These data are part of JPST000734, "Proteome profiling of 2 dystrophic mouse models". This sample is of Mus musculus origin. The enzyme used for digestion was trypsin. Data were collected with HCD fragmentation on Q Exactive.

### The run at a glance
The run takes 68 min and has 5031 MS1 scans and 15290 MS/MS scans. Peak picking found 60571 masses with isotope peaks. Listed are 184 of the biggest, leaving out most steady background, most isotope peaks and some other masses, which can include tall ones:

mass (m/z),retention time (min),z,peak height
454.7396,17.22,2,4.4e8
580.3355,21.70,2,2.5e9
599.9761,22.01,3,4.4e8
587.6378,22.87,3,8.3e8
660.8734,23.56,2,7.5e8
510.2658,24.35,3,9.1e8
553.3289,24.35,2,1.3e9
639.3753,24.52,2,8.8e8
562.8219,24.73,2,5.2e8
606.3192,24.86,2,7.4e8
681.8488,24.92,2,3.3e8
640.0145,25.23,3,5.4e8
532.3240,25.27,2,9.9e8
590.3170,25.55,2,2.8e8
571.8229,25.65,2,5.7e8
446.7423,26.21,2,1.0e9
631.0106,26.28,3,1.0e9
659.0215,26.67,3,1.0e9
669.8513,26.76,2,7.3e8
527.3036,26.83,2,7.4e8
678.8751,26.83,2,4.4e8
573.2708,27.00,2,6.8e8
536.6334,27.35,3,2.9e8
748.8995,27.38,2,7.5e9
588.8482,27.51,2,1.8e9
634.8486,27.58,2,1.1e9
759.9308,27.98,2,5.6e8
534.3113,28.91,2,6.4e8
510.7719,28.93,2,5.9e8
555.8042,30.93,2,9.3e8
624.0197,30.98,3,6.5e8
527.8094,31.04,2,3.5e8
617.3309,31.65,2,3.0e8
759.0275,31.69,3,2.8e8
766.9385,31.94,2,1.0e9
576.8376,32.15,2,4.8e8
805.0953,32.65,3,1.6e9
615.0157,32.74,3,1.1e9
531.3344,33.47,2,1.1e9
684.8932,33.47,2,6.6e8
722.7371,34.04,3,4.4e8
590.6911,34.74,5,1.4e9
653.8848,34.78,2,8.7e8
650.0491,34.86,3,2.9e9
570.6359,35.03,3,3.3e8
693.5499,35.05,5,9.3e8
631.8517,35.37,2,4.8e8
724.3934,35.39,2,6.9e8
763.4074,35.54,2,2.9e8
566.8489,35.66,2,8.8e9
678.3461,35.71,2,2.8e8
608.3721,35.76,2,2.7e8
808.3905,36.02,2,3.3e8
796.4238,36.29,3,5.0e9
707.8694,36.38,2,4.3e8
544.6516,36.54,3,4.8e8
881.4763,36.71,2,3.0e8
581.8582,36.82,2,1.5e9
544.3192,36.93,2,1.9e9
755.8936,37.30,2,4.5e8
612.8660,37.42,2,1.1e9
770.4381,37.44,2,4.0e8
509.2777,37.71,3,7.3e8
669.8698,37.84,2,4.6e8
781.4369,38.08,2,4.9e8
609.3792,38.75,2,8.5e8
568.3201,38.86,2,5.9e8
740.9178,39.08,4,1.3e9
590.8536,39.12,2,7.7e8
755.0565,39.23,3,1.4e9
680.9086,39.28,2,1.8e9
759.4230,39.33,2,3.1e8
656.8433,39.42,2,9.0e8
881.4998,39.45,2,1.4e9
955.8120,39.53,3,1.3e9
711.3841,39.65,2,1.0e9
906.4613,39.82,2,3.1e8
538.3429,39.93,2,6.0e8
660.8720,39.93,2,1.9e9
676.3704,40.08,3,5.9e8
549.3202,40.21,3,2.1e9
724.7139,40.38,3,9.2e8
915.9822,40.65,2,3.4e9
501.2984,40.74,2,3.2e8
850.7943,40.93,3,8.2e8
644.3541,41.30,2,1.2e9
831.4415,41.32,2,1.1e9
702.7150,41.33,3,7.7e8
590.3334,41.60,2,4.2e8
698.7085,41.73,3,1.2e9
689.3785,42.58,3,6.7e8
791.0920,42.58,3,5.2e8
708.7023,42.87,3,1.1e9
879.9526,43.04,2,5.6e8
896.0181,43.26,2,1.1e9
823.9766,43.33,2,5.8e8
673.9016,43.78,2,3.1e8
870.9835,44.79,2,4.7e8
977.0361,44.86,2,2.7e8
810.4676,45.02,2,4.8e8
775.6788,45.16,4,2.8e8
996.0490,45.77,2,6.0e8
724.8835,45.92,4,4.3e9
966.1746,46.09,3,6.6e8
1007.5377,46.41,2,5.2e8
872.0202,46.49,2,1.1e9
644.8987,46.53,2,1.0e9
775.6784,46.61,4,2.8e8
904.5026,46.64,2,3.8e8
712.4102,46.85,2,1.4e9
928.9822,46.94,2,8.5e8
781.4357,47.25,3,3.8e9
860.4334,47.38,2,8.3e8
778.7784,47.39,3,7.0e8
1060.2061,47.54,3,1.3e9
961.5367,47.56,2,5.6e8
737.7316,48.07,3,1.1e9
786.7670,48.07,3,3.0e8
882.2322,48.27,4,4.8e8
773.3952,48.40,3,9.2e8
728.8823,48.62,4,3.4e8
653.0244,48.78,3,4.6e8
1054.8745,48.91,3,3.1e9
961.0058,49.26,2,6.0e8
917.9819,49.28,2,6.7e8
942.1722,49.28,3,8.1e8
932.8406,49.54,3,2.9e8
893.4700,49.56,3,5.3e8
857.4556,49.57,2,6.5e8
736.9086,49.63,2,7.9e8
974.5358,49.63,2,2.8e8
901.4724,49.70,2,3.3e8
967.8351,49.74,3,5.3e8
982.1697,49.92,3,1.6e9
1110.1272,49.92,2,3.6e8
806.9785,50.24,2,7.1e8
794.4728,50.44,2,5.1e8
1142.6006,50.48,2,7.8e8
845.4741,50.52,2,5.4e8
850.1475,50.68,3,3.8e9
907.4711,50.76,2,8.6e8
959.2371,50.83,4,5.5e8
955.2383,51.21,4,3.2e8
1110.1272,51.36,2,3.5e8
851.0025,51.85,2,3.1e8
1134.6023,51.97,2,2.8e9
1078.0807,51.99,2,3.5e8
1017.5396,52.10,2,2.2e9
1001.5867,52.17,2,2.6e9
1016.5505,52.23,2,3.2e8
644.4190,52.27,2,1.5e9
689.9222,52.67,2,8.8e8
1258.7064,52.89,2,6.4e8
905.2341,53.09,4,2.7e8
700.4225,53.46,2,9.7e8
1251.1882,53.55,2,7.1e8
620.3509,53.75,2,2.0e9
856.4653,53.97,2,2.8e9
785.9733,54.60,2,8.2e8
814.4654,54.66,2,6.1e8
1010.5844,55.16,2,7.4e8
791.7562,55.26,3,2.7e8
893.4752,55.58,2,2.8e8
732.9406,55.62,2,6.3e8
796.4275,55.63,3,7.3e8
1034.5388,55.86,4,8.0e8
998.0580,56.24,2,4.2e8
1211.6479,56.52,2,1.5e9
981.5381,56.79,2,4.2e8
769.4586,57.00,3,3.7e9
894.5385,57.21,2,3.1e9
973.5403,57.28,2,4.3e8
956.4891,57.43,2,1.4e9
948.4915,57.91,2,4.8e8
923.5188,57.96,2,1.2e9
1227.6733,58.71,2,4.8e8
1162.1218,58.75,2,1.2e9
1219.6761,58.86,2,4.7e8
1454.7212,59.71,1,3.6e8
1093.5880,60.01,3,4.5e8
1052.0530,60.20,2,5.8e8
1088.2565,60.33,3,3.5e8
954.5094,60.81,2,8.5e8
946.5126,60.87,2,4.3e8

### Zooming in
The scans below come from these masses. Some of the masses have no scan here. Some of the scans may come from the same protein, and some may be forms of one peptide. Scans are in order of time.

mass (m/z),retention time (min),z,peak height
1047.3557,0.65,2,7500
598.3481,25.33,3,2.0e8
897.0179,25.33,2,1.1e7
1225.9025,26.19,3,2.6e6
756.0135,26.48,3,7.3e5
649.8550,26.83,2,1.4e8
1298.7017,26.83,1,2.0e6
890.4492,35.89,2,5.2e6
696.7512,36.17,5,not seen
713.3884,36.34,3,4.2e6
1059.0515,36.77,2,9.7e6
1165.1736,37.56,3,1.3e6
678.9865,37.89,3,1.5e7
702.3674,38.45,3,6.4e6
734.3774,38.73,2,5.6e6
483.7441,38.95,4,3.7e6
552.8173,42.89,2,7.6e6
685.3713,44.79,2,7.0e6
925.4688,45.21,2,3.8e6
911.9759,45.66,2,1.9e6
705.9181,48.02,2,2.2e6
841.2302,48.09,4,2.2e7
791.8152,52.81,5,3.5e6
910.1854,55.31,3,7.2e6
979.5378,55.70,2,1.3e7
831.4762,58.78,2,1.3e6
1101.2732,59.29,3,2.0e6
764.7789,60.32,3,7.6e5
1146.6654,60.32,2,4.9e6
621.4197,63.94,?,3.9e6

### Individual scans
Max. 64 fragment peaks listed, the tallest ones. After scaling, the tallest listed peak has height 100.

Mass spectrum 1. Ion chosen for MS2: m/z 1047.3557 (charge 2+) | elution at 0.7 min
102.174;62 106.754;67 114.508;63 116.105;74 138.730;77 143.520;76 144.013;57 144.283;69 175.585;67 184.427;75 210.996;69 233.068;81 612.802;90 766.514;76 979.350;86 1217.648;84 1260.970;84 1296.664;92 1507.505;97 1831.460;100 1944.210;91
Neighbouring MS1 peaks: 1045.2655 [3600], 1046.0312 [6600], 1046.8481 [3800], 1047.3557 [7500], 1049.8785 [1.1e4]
Marked peaks: none made
Putative IDs: no reliable match

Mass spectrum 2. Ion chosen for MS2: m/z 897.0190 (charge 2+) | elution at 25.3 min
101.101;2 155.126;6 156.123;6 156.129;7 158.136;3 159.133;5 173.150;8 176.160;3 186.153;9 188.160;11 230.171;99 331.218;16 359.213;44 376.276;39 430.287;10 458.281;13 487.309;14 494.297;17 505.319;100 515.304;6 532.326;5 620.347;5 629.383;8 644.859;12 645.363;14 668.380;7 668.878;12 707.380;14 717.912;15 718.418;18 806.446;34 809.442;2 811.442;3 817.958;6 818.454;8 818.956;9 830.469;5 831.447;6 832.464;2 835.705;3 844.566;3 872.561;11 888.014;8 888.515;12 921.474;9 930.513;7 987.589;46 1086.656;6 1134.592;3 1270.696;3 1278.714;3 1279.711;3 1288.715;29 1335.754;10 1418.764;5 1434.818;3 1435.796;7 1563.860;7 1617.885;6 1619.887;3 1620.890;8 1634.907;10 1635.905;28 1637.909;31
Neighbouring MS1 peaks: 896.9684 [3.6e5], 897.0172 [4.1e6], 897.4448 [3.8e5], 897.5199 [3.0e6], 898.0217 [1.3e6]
Marked peaks:
- tag ion, 230.17
- a1, 331.22
- b1, 359.21
- y1, 376.28
- a2, 430.29
- b2, 458.28
- a3, 487.31
- b5++, 494.30
- y2, 505.32
- b3, 515.30
- y3, 620.35
- VGK(+229.16)D internal, 629.38
- b8++, 644.86
- b8++ iso1, 645.36
- y8++, 668.38
- y4, 707.38
- y9++, 717.91
- y9++ iso1, 718.42
- y5, 806.45
- a4, 844.57
- b4, 872.56
- parent-H2O++, 888.01
- parent-H2O++ iso1, 888.52
- y6, 921.47
- b5, 987.59
- b6, 1086.66
- b8-H2O, 1270.70
- b8, 1288.72
- y8, 1335.75
- y9, 1434.82
Putative IDs:
* (+229.16)-EVGK(+229.16)DVSDEK(+229.16) [99%]
From: Citrate synthase, mitochondrial (Cs, Q9CZU6)

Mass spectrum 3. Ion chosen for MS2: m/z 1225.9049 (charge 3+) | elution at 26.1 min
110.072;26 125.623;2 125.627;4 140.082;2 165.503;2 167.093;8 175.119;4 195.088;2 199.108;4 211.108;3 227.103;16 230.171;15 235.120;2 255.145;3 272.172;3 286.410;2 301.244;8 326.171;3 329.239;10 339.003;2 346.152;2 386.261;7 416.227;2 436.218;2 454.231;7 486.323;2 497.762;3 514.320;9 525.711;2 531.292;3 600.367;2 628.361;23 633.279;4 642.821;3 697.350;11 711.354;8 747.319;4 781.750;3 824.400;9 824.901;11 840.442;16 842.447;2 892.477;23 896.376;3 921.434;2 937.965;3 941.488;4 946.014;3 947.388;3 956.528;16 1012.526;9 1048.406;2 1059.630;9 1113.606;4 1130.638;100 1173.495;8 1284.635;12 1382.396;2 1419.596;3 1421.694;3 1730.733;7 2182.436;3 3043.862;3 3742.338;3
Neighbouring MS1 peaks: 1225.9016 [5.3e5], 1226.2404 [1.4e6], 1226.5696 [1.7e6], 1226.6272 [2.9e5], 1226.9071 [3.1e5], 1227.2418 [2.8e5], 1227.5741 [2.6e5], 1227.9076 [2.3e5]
Marked peaks:
- imm H, 110.07
- y1, 175.12
- tag ion, 230.17
- y2-NH3, 255.15
- y2, 272.17
- a1, 301.24
- PEV internal, 326.17
- b1, 329.24
- b2, 386.26
- y4, 416.23
- PEVQ internal, 454.23
- a3, 486.32
- b3, 514.32
- a4, 600.37
- b4, 628.36
- y6, 633.28
- b12++, 711.35
- y7, 747.32
- b14++, 824.40
- b14++ iso1, 824.90
- b6, 840.44
- b16++, 937.97
- b7, 941.49
- b8, 1012.53
- y11, 1173.50
- b11, 1284.64
- b12, 1421.69
- y17, 1730.73
Putative IDs:
* (+229.16)-VGQNPDTASQGHPEVQAPSQTGSPEAENGC(+57.02)GSPR [99%]
From: CapZ-interacting protein (Rcsd1, Q3UZA1)

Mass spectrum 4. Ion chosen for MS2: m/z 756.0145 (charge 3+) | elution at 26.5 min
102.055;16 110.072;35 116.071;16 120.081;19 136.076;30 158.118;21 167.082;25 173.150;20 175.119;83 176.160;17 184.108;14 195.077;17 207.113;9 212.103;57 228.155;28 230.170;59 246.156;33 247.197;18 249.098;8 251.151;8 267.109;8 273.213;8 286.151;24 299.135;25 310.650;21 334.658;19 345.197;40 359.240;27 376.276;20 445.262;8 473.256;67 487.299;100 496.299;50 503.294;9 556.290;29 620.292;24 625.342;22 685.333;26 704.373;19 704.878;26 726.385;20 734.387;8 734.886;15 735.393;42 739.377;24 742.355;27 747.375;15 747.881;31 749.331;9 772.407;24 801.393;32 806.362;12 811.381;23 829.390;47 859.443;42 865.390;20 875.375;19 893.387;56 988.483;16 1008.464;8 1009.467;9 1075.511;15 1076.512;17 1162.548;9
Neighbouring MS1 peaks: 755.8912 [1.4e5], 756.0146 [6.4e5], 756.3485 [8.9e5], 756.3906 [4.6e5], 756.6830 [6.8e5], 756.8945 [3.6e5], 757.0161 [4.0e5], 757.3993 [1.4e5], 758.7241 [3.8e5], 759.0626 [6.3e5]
Marked peaks:
- imm E, 102.06
- imm H, 110.07
- imm F, 120.08
- y1, 175.12
- tag ion, 230.17
- y2, 246.16
- SPN internal, 299.14
- b1, 345.20
- y3, 359.24
- a2, 445.26
- b2, 473.26
- y4, 496.30
- b3-CH4SO, 556.29
- b3, 620.29
- y5, 625.34
- b4-CH4SO, 685.33
- b5-CH4SO, 742.36
- b4, 749.33
- y6, 772.41
- b5, 806.36
- b6-CH4SO, 829.39
- y7, 859.44
- a6, 865.39
- b6-H2O, 875.38
- b6, 893.39
- y8, 988.48
- y9, 1075.51
- y9 iso1, 1076.51
- y10, 1162.55
Putative IDs:
* (+229.16)-DQM(+15.99)EGSPNSSESFEHIAR [99%]
From: Protein PRRC2C (Prrc2c, Q3TLH4)

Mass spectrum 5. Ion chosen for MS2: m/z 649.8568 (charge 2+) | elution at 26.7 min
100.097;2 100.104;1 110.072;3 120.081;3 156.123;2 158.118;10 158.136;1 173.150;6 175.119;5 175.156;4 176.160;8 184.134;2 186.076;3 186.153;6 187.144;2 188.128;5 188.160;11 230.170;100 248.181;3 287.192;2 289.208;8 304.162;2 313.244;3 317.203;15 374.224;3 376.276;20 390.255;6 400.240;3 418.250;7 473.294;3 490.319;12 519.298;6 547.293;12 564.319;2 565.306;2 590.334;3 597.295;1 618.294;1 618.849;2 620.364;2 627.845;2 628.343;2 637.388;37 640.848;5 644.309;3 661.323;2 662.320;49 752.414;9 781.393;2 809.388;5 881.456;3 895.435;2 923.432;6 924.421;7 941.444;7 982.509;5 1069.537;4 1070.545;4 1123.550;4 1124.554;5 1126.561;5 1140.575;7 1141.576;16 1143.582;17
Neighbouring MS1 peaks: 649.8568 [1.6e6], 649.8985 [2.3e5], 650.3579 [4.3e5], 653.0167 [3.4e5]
Marked peaks:
- imm F, 120.08
- tag ion, 230.17
- a1, 289.21
- b1, 317.20
- y1, 376.28
- a2, 390.26
- b2-H2O, 400.24
- b2, 418.25
- y2-NH3, 473.29
- y2, 490.32
- a3, 519.30
- b3, 547.29
- y3-NH3, 620.36
- y3, 637.39
- parent-H2O++, 640.85
- b4-H2O, 644.31
- b4, 662.32
- y4, 752.41
- a5, 781.39
- b5, 809.39
- y5, 881.46
- a6, 895.44
- b6, 923.43
- y6, 982.51
Putative IDs:
* (+229.16)-STEDFNK(+229.16) [99%]
From: Fibrillin-1 (Fbn1, Q61554)

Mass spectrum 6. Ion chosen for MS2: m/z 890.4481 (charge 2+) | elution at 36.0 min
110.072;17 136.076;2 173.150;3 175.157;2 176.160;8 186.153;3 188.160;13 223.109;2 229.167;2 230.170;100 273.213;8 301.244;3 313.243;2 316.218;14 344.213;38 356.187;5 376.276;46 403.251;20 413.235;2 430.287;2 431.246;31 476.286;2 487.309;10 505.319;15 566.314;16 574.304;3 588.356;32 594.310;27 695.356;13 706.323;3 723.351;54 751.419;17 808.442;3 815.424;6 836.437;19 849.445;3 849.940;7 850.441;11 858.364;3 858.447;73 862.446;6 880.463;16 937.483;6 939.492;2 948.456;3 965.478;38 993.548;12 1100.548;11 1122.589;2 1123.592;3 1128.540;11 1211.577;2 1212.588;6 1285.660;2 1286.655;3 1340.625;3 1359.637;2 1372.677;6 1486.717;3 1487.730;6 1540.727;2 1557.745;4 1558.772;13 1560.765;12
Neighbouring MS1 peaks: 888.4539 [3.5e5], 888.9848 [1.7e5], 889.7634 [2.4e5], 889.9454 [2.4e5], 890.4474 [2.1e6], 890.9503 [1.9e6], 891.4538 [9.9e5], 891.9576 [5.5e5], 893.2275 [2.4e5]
Marked peaks:
- imm Y, 136.08
- tag ion, 230.17
- a1, 316.22
- b1, 344.21
- y1, 376.28
- a2, 403.25
- b2-H2O, 413.24
- b2, 431.25
- y2-H2O, 487.31
- y2, 505.32
- a3, 566.31
- y3-CH4SO, 588.36
- b3, 594.31
- a4, 695.36
- b4-NH3, 706.32
- b4, 723.35
- y4-CH4SO, 751.42
- a5, 808.44
- y4, 815.42
- b5, 836.44
- parent-CH4SO++, 858.45
- y5-CH4SO, 880.46
- a6, 937.48
- b6-NH3, 948.46
- b6, 965.48
- y6-CH4SO, 993.55
- a7, 1100.55
- y7-CH4SO, 1122.59
- y7-CH4SO iso1, 1123.59
- b7, 1128.54
- b8-CH4SO, 1211.58
- y8-CH4SO, 1285.66
- y8-CH4SO iso1, 1286.66
- b9-CH4SO, 1340.63
- y9-CH4SO, 1372.68
Putative IDs:
* (+229.16)-NSYEIEYM(+15.99)EK(+229.16) [99%]
From: Transforming, acidic coiled-coil containing protein 2 (Tacc2, E9Q8T1)

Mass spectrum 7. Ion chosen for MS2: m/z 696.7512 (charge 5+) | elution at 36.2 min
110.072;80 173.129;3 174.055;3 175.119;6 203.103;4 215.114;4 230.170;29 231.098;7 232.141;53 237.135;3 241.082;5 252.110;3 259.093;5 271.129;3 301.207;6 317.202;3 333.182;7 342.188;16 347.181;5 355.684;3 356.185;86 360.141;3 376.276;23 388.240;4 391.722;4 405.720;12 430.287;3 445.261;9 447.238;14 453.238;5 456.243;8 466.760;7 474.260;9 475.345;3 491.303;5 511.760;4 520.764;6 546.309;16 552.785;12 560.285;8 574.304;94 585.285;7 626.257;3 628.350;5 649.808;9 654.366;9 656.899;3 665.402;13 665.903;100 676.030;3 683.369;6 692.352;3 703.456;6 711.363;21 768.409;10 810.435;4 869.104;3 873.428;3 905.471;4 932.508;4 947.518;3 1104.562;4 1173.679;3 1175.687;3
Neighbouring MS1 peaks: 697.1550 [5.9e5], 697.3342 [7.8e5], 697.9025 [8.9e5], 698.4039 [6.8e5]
Marked peaks:
- imm H, 110.07
- y1, 175.12
- TE-CO internal, 203.10
- y2-NH3, 215.11
- tag ion, 230.17
- TE internal, 231.10
- y2, 232.14
- HV internal, 237.14
- EE-H2O internal, 241.08
- EE internal, 259.09
- b1, 301.21
- b5-H2O++, 347.18
- b5++, 356.19
- TEE internal, 360.14
- b2, 388.24
- b6++, 405.72
- b3, 445.26
- b7-H2O++, 447.24
- b7++, 456.24
- y6++, 466.76
- b8-H2O++, 511.76
- b8++, 520.76
- a4, 546.31
- y8++, 552.79
- b4, 574.30
- b9++, 585.29
- b10++, 649.81
- a5, 683.37
- b5, 711.36
- b6, 810.44
- y6, 932.51
- y8, 1104.56
Putative IDs:
* (+229.16)-ASGEHVTEEEIESLM(+31.99)K(+229.16)DGDK(+229.16)NNDGR [85%]
* something else [15%]
From: Troponin C, skeletal muscle (Tnnc2, P20801)

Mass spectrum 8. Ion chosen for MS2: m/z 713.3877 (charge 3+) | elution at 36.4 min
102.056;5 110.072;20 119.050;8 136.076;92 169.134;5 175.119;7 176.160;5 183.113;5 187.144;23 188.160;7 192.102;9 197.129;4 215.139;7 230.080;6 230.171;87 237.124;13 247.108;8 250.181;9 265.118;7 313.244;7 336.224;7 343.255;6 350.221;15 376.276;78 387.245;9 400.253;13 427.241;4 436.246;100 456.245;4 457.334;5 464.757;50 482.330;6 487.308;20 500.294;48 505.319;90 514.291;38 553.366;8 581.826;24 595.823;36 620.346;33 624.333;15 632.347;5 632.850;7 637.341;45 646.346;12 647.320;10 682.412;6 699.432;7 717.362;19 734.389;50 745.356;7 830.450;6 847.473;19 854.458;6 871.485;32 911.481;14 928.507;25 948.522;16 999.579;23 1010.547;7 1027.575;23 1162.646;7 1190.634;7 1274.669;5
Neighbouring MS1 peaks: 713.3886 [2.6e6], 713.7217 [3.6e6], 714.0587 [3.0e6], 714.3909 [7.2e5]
Marked peaks:
- imm E, 102.06
- imm Y, 136.08
- TL-CO internal, 187.14
- TL-H2O internal, 197.13
- TL internal, 215.14
- tag ion, 230.17
- YT-CO internal, 237.12
- YT-H2O internal, 247.11
- b2++, 250.18
- YT internal, 265.12
- b1, 343.26
- b4++, 350.22
- y1, 376.28
- b6-H2O++, 427.24
- b6++, 436.25
- b7-NH3++, 456.25
- b7++, 464.76
- b2-NH3, 482.33
- y2-H2O, 487.31
- y2, 505.32
- b8++, 514.29
- b3-NH3, 553.37
- b9++, 595.82
- y3, 620.35
- b10-H2O++, 637.34
- b10++, 646.35
- b4-NH3, 682.41
- b4, 699.43
- y4-NH3, 717.36
- y4, 734.39
- y5-NH3, 830.45
- y5, 847.47
- b6-NH3, 854.46
- b6, 871.49
- b7-NH3, 911.48
- b7, 928.51
- y6, 948.52
- a8, 999.58
- b8-NH3, 1010.55
- b8, 1027.58
- a9, 1162.65
- b9, 1190.63
- b10-NH3, 1274.67
Putative IDs:
* (+229.16)-LRAEGDGVYTLNDEK(+229.16) [99%]
From: Haptoglobin (Hp, Q61646)

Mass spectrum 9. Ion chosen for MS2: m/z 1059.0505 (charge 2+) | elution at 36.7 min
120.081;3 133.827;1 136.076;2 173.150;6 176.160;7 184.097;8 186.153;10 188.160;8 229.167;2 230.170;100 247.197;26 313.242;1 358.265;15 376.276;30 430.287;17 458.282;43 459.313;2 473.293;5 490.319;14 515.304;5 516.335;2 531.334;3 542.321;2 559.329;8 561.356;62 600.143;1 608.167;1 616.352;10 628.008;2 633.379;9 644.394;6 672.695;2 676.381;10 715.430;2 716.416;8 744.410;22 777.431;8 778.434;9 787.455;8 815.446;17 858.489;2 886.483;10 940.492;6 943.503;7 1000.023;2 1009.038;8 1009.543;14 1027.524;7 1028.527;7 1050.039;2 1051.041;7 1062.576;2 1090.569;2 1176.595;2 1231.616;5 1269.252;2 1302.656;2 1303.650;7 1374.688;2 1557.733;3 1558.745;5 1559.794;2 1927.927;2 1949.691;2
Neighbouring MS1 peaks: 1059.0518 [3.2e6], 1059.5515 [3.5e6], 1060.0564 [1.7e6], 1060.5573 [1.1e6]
Marked peaks:
- imm F, 120.08
- imm Y, 136.08
- tag ion, 230.17
- y1-H2O, 358.27
- y1, 376.28
- a1, 430.29
- b1, 458.28
- y2-NH3, 473.29
- y2, 490.32
- a2, 531.33
- b2, 559.33
- y3, 561.36
- b3, 616.35
- y4, 676.38
- a4, 716.42
- b4, 744.41
- y5, 777.43
- a5, 787.46
- b5, 815.45
- a6, 858.49
- b6, 886.48
- y6, 940.49
- b7, 943.50
- y7, 1027.52
- y7 iso1, 1028.53
- parent-H2O++, 1050.04
- a8, 1062.58
- b8, 1090.57
- y9, 1231.62
- y10, 1302.66
Putative IDs:
* (+229.16)-K(+100.02)TGQAAGFSYTDANK(+229.16) [90%]
From: Cytochrome c, somatic (Cycs, P62897)

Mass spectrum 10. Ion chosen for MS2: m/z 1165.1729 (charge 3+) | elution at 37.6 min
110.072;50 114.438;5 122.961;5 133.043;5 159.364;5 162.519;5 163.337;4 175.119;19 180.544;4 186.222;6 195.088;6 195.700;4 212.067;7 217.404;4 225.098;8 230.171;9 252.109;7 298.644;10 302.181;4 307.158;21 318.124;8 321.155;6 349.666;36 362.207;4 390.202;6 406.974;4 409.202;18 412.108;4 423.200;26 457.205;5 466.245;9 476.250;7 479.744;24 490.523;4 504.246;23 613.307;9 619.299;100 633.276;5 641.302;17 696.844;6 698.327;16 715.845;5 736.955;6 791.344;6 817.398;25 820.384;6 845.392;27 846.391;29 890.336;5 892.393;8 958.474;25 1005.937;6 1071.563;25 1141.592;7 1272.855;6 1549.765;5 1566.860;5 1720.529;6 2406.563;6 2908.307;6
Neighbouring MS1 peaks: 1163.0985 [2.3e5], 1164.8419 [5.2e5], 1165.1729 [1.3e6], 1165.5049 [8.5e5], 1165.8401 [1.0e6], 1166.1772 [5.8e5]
Marked peaks:
- imm H, 110.07
- imm C(cam), 133.04
- y1, 175.12
- HG internal, 195.09
- SH internal, 225.10
- tag ion, 230.17
- NH internal, 252.11
- y2-NH3, 318.12
- b3++, 321.16
- b4++, 349.67
- a1, 362.21
- b1, 390.20
- b5++, 423.20
- a2, 476.25
- b6++, 479.74
- b2, 504.25
- a3, 613.31
- y5, 619.30
- b3, 641.30
- b10-NH3++, 696.84
- b4, 698.33
- y7, 791.34
- a5, 817.40
- b5, 845.39
- b5 iso1, 846.39
- y8, 892.39
- b6, 958.47
- b7, 1071.56
Putative IDs:
* (+229.16)-C(+57.02)NHGFILSHNNDC(+57.02)IDVDEC(+57.02)ATGN(+0.98)GNLC(+57.02)R isolated at M+1 [90%]
From: Fibrillin-1 (Fbn1, Q61554)

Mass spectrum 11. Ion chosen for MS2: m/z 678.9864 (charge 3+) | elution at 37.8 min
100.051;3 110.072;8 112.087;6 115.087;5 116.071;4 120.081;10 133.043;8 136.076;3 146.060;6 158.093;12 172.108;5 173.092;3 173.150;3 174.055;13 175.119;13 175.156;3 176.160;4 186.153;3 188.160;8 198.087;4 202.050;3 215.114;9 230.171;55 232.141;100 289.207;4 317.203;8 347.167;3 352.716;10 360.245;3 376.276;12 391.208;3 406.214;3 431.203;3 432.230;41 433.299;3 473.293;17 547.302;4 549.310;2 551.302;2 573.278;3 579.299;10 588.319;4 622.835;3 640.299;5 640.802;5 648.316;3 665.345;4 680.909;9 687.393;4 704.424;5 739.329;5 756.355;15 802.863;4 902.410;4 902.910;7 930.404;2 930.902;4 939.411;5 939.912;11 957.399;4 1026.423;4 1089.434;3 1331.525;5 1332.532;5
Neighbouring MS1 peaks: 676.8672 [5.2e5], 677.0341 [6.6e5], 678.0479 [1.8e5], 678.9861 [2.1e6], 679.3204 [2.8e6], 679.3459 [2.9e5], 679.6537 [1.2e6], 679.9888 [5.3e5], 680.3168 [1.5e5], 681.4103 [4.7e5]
Marked peaks:
- imm R-NH3, 112.09
- imm F, 120.08
- imm C(cam), 133.04
- y1-NH3, 158.09
- y1, 175.12
- y2-NH3, 215.11
- tag ion, 230.17
- y2, 232.14
- a1, 289.21
- b1, 317.20
- y3, 347.17
- y4++, 352.72
- b2, 432.23
- DK(+229.16) internal, 473.29
- a3, 551.30
- b3, 579.30
- DK(+229.16)D internal, 588.32
- y8-NH3++, 640.30
- y8-NH3++ iso1, 640.80
- y4-NH3, 687.39
- y4, 704.42
- b4, 739.33
- b10++, 902.41
- b10++ iso1, 902.91
- b5, 957.40
- b8, 1331.53
- b8 iso1, 1332.53
Putative IDs:
* (+229.16)-SDFC(+57.02)W(+31.99)C(+57.02)VDK(+229.16)DGR [90%]
From: Nidogen-2 (Nid2, O88322)

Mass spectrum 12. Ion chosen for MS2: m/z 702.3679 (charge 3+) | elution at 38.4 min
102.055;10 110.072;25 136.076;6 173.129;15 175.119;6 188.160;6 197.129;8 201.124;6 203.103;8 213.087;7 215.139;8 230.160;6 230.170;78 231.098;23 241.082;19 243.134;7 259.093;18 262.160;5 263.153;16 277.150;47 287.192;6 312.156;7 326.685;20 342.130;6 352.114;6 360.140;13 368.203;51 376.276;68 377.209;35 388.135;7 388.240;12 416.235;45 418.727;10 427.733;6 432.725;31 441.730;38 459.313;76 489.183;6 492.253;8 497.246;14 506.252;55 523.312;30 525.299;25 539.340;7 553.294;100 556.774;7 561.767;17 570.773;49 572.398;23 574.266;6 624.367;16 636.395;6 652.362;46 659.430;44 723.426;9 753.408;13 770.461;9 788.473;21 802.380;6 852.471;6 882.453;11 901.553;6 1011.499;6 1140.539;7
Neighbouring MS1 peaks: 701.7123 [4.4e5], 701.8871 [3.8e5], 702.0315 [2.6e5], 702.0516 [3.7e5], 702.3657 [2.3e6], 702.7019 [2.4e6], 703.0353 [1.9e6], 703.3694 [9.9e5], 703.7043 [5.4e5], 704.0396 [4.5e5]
Marked peaks:
- imm E, 102.06
- imm H, 110.07
- VT-CO internal, 173.13
- VT internal, 201.12
- TE-CO internal, 203.10
- TE-H2O internal, 213.09
- EI-CO internal, 215.14
- y2-CH4SO++, 230.16
- tag ion, 230.17
- TE internal, 231.10
- EE-H2O internal, 241.08
- EI internal, 243.13
- EE internal, 259.09
- y2++, 262.16
- b3++, 277.15
- b1, 287.19
- b4++, 326.69
- TEE-H2O internal, 342.13
- TEE internal, 360.14
- b5-H2O++, 368.20
- y1, 376.28
- b5++, 377.21
- EEE internal, 388.14
- a2, 388.24
- b2, 416.24
- b6-H2O++, 432.73
- b6++, 441.73
- y2-CH4SO, 459.31
- TEEE internal, 489.18
- b7-H2O++, 497.25
- b7++, 506.25
- y2, 523.31
- a3, 525.30
- b3, 553.29
- b8-H2O++, 561.77
- b8++, 570.77
- y3-CH4SO, 572.40
- a4, 624.37
- y3, 636.40
- b4, 652.36
- y4-CH4SO, 659.43
- y4, 723.43
- b5, 753.41
- y5-CH4SO, 788.47
- y5, 852.47
- b6, 882.45
- y6-CH4SO, 901.55
- b7, 1011.50
- b8, 1140.54
Putative IDs:
* (+229.16)-GEHVTEEEIESLM(+15.99)K(+229.16) [99%]
From: Troponin C, skeletal muscle (Tnnc2, P20801)

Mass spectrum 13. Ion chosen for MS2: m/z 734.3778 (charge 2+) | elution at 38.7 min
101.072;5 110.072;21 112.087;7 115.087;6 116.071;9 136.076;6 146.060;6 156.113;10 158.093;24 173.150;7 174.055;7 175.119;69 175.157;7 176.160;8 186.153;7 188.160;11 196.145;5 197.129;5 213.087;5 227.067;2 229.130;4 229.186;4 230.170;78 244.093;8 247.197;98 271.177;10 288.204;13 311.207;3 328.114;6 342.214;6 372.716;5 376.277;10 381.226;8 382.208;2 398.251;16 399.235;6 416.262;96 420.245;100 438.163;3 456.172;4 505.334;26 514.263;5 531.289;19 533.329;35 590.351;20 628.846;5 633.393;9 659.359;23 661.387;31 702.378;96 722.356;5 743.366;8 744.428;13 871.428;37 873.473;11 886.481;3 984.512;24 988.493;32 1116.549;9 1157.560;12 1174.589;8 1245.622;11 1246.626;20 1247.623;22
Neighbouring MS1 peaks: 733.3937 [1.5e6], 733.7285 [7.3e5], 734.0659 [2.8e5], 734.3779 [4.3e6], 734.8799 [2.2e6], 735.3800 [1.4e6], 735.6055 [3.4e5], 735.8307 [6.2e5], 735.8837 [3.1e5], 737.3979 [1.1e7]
Marked peaks:
- imm Q, 101.07
- imm R-NH3, 112.09
- y1-NH3, 158.09
- y1, 175.12
- tag ion, 230.17
- y2-NH3, 271.18
- y2, 288.20
- y3-H2O, 398.25
- y3-NH3, 399.24
- y3, 416.26
- b1, 420.25
- a2, 505.33
- y4-NH3, 514.26
- y4, 531.29
- b2, 533.33
- b3, 590.35
- a4, 633.39
- b4, 661.39
- parent-CH4SO++, 702.38
- y6-CH4SO, 743.37
- b5-CH4SO, 744.43
- y8-CH4SO, 871.43
- b6-CH4SO, 873.47
- y9-CH4SO, 984.51
- b7-CH4SO, 988.49
- b8-CH4SO, 1116.55
Putative IDs:
* (+229.16)-W(+3.99)IGAM(+15.99)EDQLR [90%]
From: Spectrin beta chain, erythrocytic (Sptb, P15508)

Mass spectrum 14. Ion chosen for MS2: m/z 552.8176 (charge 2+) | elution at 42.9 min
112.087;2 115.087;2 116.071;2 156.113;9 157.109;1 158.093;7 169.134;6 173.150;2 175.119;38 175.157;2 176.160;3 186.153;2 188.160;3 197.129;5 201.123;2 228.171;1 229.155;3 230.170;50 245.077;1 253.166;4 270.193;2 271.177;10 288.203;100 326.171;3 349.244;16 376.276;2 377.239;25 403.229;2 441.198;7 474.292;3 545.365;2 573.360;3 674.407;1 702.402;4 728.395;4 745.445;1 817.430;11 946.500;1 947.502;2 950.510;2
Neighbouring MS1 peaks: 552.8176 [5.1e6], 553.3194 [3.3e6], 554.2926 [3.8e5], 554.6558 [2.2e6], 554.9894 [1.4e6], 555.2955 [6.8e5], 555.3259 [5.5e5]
Marked peaks:
- imm R-NH3, 112.09
- y1-H2O, 157.11
- y1-NH3, 158.09
- PV-CO internal, 169.13
- y1, 175.12
- PV internal, 197.13
- tag ion, 230.17
- ED internal, 245.08
- y2-H2O, 270.19
- y2-NH3, 271.18
- y2, 288.20
- PVE internal, 326.17
- a1, 349.24
- b1, 377.24
- y3, 403.23
- PVED internal, 441.20
- b2, 474.29
- a3, 545.37
- b3, 573.36
- a4, 674.41
- b4, 702.40
- y6, 728.40
- b5, 817.43
Putative IDs:
* (+229.16)-FPVEDIR [99%]
From: Translation factor Guf1, mitochondrial (Guf1, Q8C3X4)

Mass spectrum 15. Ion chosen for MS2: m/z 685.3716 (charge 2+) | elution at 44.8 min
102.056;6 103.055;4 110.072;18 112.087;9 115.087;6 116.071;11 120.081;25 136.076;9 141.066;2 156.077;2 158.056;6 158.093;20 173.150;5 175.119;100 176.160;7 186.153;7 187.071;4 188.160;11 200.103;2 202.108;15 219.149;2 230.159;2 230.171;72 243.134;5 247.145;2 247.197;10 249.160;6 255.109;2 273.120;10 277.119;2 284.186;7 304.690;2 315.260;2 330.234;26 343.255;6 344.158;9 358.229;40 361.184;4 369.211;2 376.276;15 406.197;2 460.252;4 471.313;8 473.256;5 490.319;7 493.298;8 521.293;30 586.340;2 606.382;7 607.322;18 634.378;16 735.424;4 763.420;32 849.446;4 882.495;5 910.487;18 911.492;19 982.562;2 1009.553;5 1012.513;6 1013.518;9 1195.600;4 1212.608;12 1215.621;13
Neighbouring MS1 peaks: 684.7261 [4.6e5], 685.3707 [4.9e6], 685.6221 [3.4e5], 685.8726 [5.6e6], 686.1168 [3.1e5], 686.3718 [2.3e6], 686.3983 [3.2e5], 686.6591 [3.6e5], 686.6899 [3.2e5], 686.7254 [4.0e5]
Marked peaks:
- imm E, 102.06
- imm R-NH3, 112.09
- imm F, 120.08
- imm Y, 136.08
- y1-NH3, 158.09
- y1, 175.12
- AD internal, 187.07
- FV-CO internal, 219.15
- tag ion, 230.17
- IE internal, 243.13
- FV internal, 247.15
- y2-NH3, 273.12
- EF internal, 277.12
- a1, 330.23
- y3-NH3, 344.16
- b1, 358.23
- y3, 361.18
- YIE internal, 406.20
- y4, 460.25
- a2, 493.30
- b2, 521.29
- a3, 606.38
- y5, 607.32
- b3, 634.38
- a4, 735.42
- b4, 763.42
- y7, 849.45
- a5, 882.50
- b5, 910.49
- b5 iso1, 911.49
- b6, 1009.55
- y8, 1012.51
Putative IDs:
* (+229.16)-QYIEFVADR [99%]
From: Ribonucleoside-diphosphate reductase subunit M2 B (Rrm2b, Q6PEE3) (or a close relative)

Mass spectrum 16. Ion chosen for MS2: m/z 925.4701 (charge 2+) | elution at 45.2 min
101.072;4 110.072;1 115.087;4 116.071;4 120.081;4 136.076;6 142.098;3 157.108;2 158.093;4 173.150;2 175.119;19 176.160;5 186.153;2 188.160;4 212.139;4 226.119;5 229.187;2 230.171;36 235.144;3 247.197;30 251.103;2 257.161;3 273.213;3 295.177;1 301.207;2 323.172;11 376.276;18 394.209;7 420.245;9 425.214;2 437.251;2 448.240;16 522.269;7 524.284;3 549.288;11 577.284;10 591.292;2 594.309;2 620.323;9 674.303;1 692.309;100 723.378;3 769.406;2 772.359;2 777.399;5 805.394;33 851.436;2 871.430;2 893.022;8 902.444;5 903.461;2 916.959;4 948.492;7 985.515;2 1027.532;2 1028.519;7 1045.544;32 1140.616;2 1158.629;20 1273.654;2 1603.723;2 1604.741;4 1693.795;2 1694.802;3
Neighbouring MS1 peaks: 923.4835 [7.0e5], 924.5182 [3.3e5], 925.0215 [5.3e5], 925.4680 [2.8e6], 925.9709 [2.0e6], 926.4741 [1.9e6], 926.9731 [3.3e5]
Marked peaks:
- imm Q, 101.07
- imm Y, 136.08
- y1-H2O, 157.11
- y1-NH3, 158.09
- y1, 175.12
- PQ internal, 226.12
- tag ion, 230.17
- SY internal, 251.10
- y2-NH3, 257.16
- PPQ internal, 323.17
- PPQA internal, 394.21
- a1, 420.25
- PQAQ internal, 425.21
- y3, 437.25
- b1, 448.24
- PPQAQ internal, 522.27
- y4, 524.28
- a2, 549.29
- b2, 577.28
- b3-H2O, 674.30
- b3, 692.31
- y6, 723.38
- a4, 777.40
- b4, 805.39
- y7, 851.44
- b5, 902.44
- parent-NH3++, 916.96
- y8, 948.49
- y9-H2O, 1027.53
- y9-NH3, 1028.52
- y9, 1045.54
- y10-H2O, 1140.62
- y10, 1158.63
- y11, 1273.65
Putative IDs:
* (+229.16)-W(+31.99)EDLPPQAQSYVR [90%]
From: Adenylosuccinate synthetase isozyme 1 (Adss1, P28650)

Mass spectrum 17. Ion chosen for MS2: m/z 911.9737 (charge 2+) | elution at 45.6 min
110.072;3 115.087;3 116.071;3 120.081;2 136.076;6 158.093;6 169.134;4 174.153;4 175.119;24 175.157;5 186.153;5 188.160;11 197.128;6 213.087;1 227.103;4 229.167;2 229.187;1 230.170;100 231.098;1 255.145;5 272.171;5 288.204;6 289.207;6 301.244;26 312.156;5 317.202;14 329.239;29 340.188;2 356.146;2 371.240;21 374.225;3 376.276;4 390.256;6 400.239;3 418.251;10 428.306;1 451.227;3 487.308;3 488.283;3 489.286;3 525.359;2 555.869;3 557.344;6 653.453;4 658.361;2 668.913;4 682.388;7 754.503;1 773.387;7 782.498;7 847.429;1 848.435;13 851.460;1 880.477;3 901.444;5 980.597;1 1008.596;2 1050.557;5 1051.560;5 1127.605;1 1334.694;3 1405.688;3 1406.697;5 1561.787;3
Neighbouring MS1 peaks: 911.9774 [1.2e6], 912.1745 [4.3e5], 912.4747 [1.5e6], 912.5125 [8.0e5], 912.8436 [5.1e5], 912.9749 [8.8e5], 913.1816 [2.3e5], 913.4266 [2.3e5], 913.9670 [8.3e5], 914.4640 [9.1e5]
Marked peaks:
- imm Y, 136.08
- y1-NH3, 158.09
- y1, 175.12
- tag ion, 230.17
- a1, 289.21
- b1, 317.20
- PE(+14.02)D internal, 356.15
- a2, 390.26
- b2-H2O, 400.24
- b2, 418.25
- a3, 487.31
- b4, 658.36
- b5, 773.39
- b6, 901.44
- y8, 1050.56
- y8 iso1, 1051.56
- b8, 1127.61
- y11, 1405.69
- y11 iso1, 1406.70
Putative IDs:
* (+229.16)-STPE(+14.02)DQILYQTER [85%]
* something else [15%]
From: Malectin (Mlec, Q6ZQI3)

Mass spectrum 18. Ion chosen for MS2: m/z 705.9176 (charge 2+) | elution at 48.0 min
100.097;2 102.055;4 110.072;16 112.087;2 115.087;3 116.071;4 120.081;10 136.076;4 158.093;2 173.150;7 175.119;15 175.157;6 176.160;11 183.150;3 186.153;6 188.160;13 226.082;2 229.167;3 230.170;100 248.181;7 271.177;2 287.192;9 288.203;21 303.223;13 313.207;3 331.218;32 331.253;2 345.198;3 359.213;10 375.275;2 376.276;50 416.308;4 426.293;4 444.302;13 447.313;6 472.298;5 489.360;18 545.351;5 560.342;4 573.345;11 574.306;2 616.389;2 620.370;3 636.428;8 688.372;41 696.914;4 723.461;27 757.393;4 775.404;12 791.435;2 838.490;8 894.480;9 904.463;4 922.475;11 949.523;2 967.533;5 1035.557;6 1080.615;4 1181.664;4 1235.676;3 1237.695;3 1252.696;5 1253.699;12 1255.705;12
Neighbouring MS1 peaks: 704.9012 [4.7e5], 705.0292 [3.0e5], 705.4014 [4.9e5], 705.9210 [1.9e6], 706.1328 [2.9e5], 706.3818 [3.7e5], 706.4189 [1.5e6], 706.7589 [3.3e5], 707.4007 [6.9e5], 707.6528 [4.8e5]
Marked peaks:
- imm E, 102.06
- imm F, 120.08
- tag ion, 230.17
- a1, 303.22
- b1, 331.22
- y1, 376.28
- a2, 416.31
- b2-H2O, 426.29
- b2, 444.30
- y2, 489.36
- a3, 545.35
- b3, 573.35
- y3, 636.43
- b4, 688.37
- parent-H2O++, 696.91
- y4, 723.46
- b5-H2O, 757.39
- b5, 775.40
- y5, 838.49
- a6, 894.48
- b6-H2O, 904.46
- b6, 922.48
- y6-H2O, 949.52
- y6, 967.53
- b7, 1035.56
- y7, 1080.62
Putative IDs:
* (+229.16)-TLEDSFLK(+229.16) [99%]
From: Zinc fingers and homeoboxes protein 2 (Zhx2, Q8C0C0)

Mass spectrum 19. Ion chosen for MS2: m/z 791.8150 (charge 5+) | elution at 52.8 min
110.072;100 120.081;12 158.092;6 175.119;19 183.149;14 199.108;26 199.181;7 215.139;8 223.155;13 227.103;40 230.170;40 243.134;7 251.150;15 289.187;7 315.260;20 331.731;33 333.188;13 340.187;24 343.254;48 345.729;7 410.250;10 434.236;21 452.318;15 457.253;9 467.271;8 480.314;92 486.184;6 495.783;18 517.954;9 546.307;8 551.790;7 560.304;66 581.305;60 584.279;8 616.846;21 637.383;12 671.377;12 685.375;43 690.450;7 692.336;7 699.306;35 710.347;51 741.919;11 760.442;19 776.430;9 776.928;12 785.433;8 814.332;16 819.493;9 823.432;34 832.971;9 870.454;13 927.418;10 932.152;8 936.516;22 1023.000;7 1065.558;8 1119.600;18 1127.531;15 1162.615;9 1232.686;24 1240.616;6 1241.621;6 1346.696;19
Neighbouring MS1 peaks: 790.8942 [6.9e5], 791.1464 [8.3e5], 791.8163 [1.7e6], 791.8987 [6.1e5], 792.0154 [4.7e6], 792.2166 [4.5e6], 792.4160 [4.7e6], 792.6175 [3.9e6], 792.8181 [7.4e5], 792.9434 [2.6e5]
Marked peaks:
- imm H, 110.07
- imm F, 120.08
- y1-NH3, 158.09
- y1, 175.12
- PE-CO internal, 199.11
- LE-CO internal, 215.14
- IH-CO internal, 223.16
- PE internal, 227.10
- tag ion, 230.17
- LE internal, 243.13
- IH internal, 251.15
- b3++, 289.19
- a1, 315.26
- y3, 333.19
- PLE internal, 340.19
- b1, 343.25
- b4++, 345.73
- b5++, 410.25
- y4, 434.24
- a2, 452.32
- b10+++, 457.25
- b6++, 467.27
- b2, 480.31
- PSADD internal, 486.18
- b7++, 495.78
- b8-NH3++, 551.79
- b8++, 560.30
- y5, 581.31
- b9++, 616.85
- b10++, 685.38
- b4, 690.45
- y6-H2O, 692.34
- y6, 710.35
- b11++, 741.92
- b12-H2O++, 776.43
- b12-H2O++ iso1, 776.93
- b12++, 785.43
- b5, 819.49
- y7, 823.43
- b13-H2O++, 832.97
- b22+++, 870.45
- y8, 936.52
- y19++, 1023.00
- y9, 1065.56
- b8, 1119.60
- y10, 1162.62
- b9, 1232.69
- y12, 1346.70
Putative IDs:
* (+229.16)-IHPLENGEIHISLIN(+0.98)GRPSADDPSPELLEFTSAR [90%]
From: Laminin subunit alpha-2 (Lama2, Q60675)

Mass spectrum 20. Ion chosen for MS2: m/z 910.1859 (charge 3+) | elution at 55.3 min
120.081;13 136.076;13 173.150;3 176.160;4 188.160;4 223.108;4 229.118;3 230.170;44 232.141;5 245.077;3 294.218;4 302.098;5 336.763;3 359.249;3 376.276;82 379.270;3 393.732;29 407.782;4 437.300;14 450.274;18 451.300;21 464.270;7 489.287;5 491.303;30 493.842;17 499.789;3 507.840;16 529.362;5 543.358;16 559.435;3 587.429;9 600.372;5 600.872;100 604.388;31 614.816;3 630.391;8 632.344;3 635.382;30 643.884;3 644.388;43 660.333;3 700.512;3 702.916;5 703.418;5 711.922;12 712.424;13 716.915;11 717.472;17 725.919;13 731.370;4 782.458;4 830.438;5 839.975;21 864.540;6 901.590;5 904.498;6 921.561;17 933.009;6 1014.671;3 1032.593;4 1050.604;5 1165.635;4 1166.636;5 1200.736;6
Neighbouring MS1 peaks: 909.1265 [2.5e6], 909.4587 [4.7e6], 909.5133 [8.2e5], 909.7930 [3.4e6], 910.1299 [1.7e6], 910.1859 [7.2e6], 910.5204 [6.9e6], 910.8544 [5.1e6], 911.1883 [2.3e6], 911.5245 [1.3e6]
Marked peaks:
- imm F, 120.08
- imm Y, 136.08
- LD internal, 229.12
- tag ion, 230.17
- DE internal, 245.08
- b1++, 294.22
- DEG internal, 302.10
- y1-NH3, 359.25
- y1, 376.28
- b3++, 379.27
- b4++, 407.78
- b5++, 451.30
- y2, 491.30
- b6++, 507.84
- b7++, 543.36
- a1, 559.44
- b1, 587.43
- b8++, 600.87
- y3, 604.39
- b9-H2O++, 635.38
- b9++, 644.39
- b2, 700.51
- b10-H2O++, 716.92
- y4, 717.47
- b10++, 725.92
- b11++, 782.46
- b12++, 839.98
- y5, 864.54
- b5, 901.59
- b13++, 904.50
- y6, 921.56
- b14++, 933.01
- b6, 1014.67
- y7-H2O, 1032.59
- y7, 1050.60
- y8, 1165.64
- y8 iso1, 1166.64
- b8, 1200.74
Putative IDs:
* (+229.16)-K(+229.16)LGGSLADSYLDEGFLLDK(+229.16) [99%]
From: T-complex protein 1 subunit beta (Cct2, P80314)

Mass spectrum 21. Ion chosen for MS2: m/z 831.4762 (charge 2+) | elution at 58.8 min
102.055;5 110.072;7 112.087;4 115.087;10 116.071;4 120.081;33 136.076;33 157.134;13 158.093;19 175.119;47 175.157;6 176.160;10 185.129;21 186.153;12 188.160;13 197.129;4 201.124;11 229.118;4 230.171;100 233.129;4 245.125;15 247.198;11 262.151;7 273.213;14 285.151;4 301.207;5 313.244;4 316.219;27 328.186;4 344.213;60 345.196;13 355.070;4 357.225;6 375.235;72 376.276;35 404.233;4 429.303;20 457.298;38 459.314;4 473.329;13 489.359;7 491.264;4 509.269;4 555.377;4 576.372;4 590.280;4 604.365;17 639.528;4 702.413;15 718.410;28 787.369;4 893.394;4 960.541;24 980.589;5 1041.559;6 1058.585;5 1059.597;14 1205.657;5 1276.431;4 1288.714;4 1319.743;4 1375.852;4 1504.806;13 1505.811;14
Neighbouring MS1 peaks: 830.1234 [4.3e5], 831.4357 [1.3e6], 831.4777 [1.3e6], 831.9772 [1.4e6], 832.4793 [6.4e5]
Marked peaks:
- imm E, 102.06
- imm R-NH3, 112.09
- imm F, 120.08
- y1-NH3, 158.09
- y1, 175.12
- IS internal, 201.12
- EV internal, 229.12
- tag ion, 230.17
- y2-NH3, 245.13
- y2, 262.15
- a1, 316.22
- VLD internal, 328.19
- b1, 344.21
- y3-H2O, 357.23
- y3, 375.24
- a2, 429.30
- b2, 457.30
- a3, 576.37
- b3, 604.37
- y6, 702.41
- b4, 718.41
- b6, 960.54
- y9-NH3, 1041.56
- y9, 1058.59
- b7, 1059.60
- y10, 1205.66
Putative IDs:
* (+229.16)-NLFNLEVLDISR [99%]
From: Toll-like receptor 7 (Tlr7, P58681)

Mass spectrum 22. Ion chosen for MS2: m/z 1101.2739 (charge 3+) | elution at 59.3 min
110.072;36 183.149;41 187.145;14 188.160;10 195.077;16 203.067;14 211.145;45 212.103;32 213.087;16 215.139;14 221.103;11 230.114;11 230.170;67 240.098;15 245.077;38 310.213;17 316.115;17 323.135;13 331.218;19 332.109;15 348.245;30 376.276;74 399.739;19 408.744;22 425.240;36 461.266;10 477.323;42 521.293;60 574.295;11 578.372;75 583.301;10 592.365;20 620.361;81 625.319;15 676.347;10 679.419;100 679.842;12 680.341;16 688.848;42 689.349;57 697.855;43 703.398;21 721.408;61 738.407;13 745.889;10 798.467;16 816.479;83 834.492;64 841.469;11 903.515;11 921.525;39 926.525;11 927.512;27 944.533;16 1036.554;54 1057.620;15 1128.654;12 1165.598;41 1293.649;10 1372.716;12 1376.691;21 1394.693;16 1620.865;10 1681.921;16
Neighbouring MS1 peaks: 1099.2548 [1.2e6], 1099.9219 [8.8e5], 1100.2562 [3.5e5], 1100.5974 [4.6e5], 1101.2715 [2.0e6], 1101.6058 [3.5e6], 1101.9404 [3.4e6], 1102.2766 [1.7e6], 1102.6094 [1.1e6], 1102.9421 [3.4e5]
Marked peaks:
- imm H, 110.07
- LP-CO internal, 183.15
- TL-CO internal, 187.15
- SD internal, 203.07
- LP internal, 211.15
- QT-H2O internal, 212.10
- TL internal, 215.14
- QT internal, 230.11
- tag ion, 230.17
- DE internal, 245.08
- PLV internal, 310.21
- DEA internal, 316.12
- b1, 331.22
- SDE internal, 332.11
- y1, 376.28
- y5-H2O++, 399.74
- y5++, 408.74
- PLVD internal, 425.24
- y2, 477.32
- b2, 521.29
- y3, 578.37
- a3, 592.37
- b3, 620.36
- PLVDEA internal, 625.32
- y4, 679.42
- b4-H2O, 703.40
- b4, 721.41
- y5-H2O, 798.47
- y5, 816.48
- b5, 834.49
- y13++, 841.47
- b6-H2O, 903.52
- b6, 921.53
- y6-H2O, 926.53
- y6-NH3, 927.51
- y6, 944.53
- b7, 1036.55
- y7, 1057.62
- y8, 1128.65
- b8, 1165.60
- b9, 1293.65
- y10, 1372.72
- b10-H2O, 1376.69
- b10, 1394.69
- b12, 1620.87
- y13, 1681.92
Putative IDs:
* (+229.16)-TW(+3.99)VTLSDEQTILPLVDEALQHTTTK(+229.16) [90%]
From: Laminin subunit alpha-2 (Lama2, Q60675)

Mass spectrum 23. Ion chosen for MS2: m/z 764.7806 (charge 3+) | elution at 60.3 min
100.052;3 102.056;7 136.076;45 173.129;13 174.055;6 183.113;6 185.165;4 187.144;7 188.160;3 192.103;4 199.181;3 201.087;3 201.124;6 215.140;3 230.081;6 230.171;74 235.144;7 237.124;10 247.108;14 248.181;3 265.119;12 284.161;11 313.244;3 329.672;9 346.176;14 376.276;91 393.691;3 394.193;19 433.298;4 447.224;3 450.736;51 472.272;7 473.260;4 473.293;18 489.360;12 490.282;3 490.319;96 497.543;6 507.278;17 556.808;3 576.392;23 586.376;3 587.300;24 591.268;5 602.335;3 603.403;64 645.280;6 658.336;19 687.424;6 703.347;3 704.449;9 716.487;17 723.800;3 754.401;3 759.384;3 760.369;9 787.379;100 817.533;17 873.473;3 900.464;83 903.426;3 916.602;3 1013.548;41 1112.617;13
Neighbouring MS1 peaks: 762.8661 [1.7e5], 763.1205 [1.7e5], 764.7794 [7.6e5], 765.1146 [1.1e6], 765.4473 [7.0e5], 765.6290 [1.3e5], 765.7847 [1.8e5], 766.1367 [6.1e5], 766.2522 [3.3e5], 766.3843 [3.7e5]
Marked peaks:
- imm E, 102.06
- imm Y, 136.08
- TV-CO internal, 173.13
- TV-H2O internal, 183.11
- TL-CO internal, 187.14
- AE internal, 201.09
- TV internal, 201.12
- TL internal, 215.14
- tag ion, 230.17
- YT-CO internal, 237.12
- YT-H2O internal, 247.11
- YT internal, 265.12
- y1, 376.28
- b3, 472.27
- y2-NH3, 473.29
- y2, 490.32
- y3-NH3, 586.38
- b4, 587.30
- y3, 603.40
- b5, 658.34
- y4, 716.49
- a6, 759.38
- b6, 787.38
- y5, 817.53
- b7, 900.46
- y6, 916.60
- b8, 1013.55
- b9, 1112.62
Putative IDs:
* (+229.16)-NGADAELLVYTVTLINK(+229.16) [99%]
From: FH1/FH2 domain-containing protein 1 (Fhod1, Q6P9Q4)

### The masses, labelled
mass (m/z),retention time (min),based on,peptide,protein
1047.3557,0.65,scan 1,not assigned,-
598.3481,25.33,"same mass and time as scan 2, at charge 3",(+229.16)-EVGK(+229.16)DVSDEK(+229.16),Cs
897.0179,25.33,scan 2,(+229.16)-EVGK(+229.16)DVSDEK(+229.16),Cs
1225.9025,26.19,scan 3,(+229.16)-VGQNPDTASQGHPEVQAPSQTGSPEAENGC(+57.02)GSPR,Rcsd1
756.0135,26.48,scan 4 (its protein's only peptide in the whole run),(+229.16)-DQM(+15.99)EGSPNSSESFEHIAR,Prrc2c (rests on one peptide)
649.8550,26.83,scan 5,(+229.16)-STEDFNK(+229.16),Fbn1
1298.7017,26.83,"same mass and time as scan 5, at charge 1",(+229.16)-STEDFNK(+229.16),Fbn1
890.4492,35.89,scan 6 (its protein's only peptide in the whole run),(+229.16)-NSYEIEYM(+15.99)EK(+229.16),Tacc2 (rests on one peptide)
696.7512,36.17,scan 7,(+229.16)-ASGEHVTEEEIESLM(+31.99)K(+229.16)DGDK(+229.16)NNDGR,Tnnc2
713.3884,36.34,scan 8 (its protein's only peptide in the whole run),(+229.16)-LRAEGDGVYTLNDEK(+229.16),Hp (rests on one peptide)
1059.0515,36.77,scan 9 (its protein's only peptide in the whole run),(+229.16)-K(+100.02)TGQAAGFSYTDANK(+229.16),Cycs (rests on one peptide)
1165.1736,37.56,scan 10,(+229.16)-C(+57.02)NHGFILSHNNDC(+57.02)IDVDEC(+57.02)ATGN(+0.98)GNLC(+57.02)R isolated at M+1,Fbn1
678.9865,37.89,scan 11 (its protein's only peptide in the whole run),(+229.16)-SDFC(+57.02)W(+31.99)C(+57.02)VDK(+229.16)DGR,Nid2 (rests on one peptide)
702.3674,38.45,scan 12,(+229.16)-GEHVTEEEIESLM(+15.99)K(+229.16),Tnnc2
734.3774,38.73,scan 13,(+229.16)-W(+3.99)IGAM(+15.99)EDQLR,Sptb
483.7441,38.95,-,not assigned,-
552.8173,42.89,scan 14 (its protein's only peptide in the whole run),(+229.16)-FPVEDIR,Guf1 (rests on one peptide)
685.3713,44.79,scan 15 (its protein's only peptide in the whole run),(+229.16)-QYIEFVADR,Rrm2b (or a close relative) (rests on one peptide)
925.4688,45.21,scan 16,(+229.16)-W(+31.99)EDLPPQAQSYVR,Adss1
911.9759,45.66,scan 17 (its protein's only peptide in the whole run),(+229.16)-STPE(+14.02)DQILYQTER,Mlec (rests on one peptide)
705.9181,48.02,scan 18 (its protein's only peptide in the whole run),(+229.16)-TLEDSFLK(+229.16),Zhx2 (rests on one peptide)
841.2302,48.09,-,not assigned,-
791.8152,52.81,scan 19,(+229.16)-IHPLENGEIHISLIN(+0.98)GRPSADDPSPELLEFTSAR,Lama2
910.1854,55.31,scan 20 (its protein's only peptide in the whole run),(+229.16)-K(+229.16)LGGSLADSYLDEGFLLDK(+229.16),Cct2 (rests on one peptide)
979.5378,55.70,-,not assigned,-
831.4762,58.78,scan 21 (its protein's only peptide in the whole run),(+229.16)-NLFNLEVLDISR,Tlr7 (rests on one peptide)
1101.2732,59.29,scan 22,(+229.16)-TW(+3.99)VTLSDEQTILPLVDEALQHTTTK(+229.16),Lama2
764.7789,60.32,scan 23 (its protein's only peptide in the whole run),(+229.16)-NGADAELLVYTVTLINK(+229.16),Fhod1 (rests on one peptide)
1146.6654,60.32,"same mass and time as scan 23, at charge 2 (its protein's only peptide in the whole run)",(+229.16)-NGADAELLVYTVTLINK(+229.16),Fhod1 (rests on one peptide)
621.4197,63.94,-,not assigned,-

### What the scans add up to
- Scans 5 and 10: 2 peptides of Fibrillin-1 (Fbn1, Q61554). These scans cover residues 381-387 and 1918-1945 of its 2873 residues.
- Scans 7 and 12: 2 peptides of Troponin C, skeletal muscle (Tnnc2, P20801). These scans cover residues 122-146 of its 160 residues.
- Scans 19 and 22: 2 peptides of Laminin subunit alpha-2 (Lama2, Q60675). These scans cover residues 202-235 and 1180-1204 of its 3118 residues.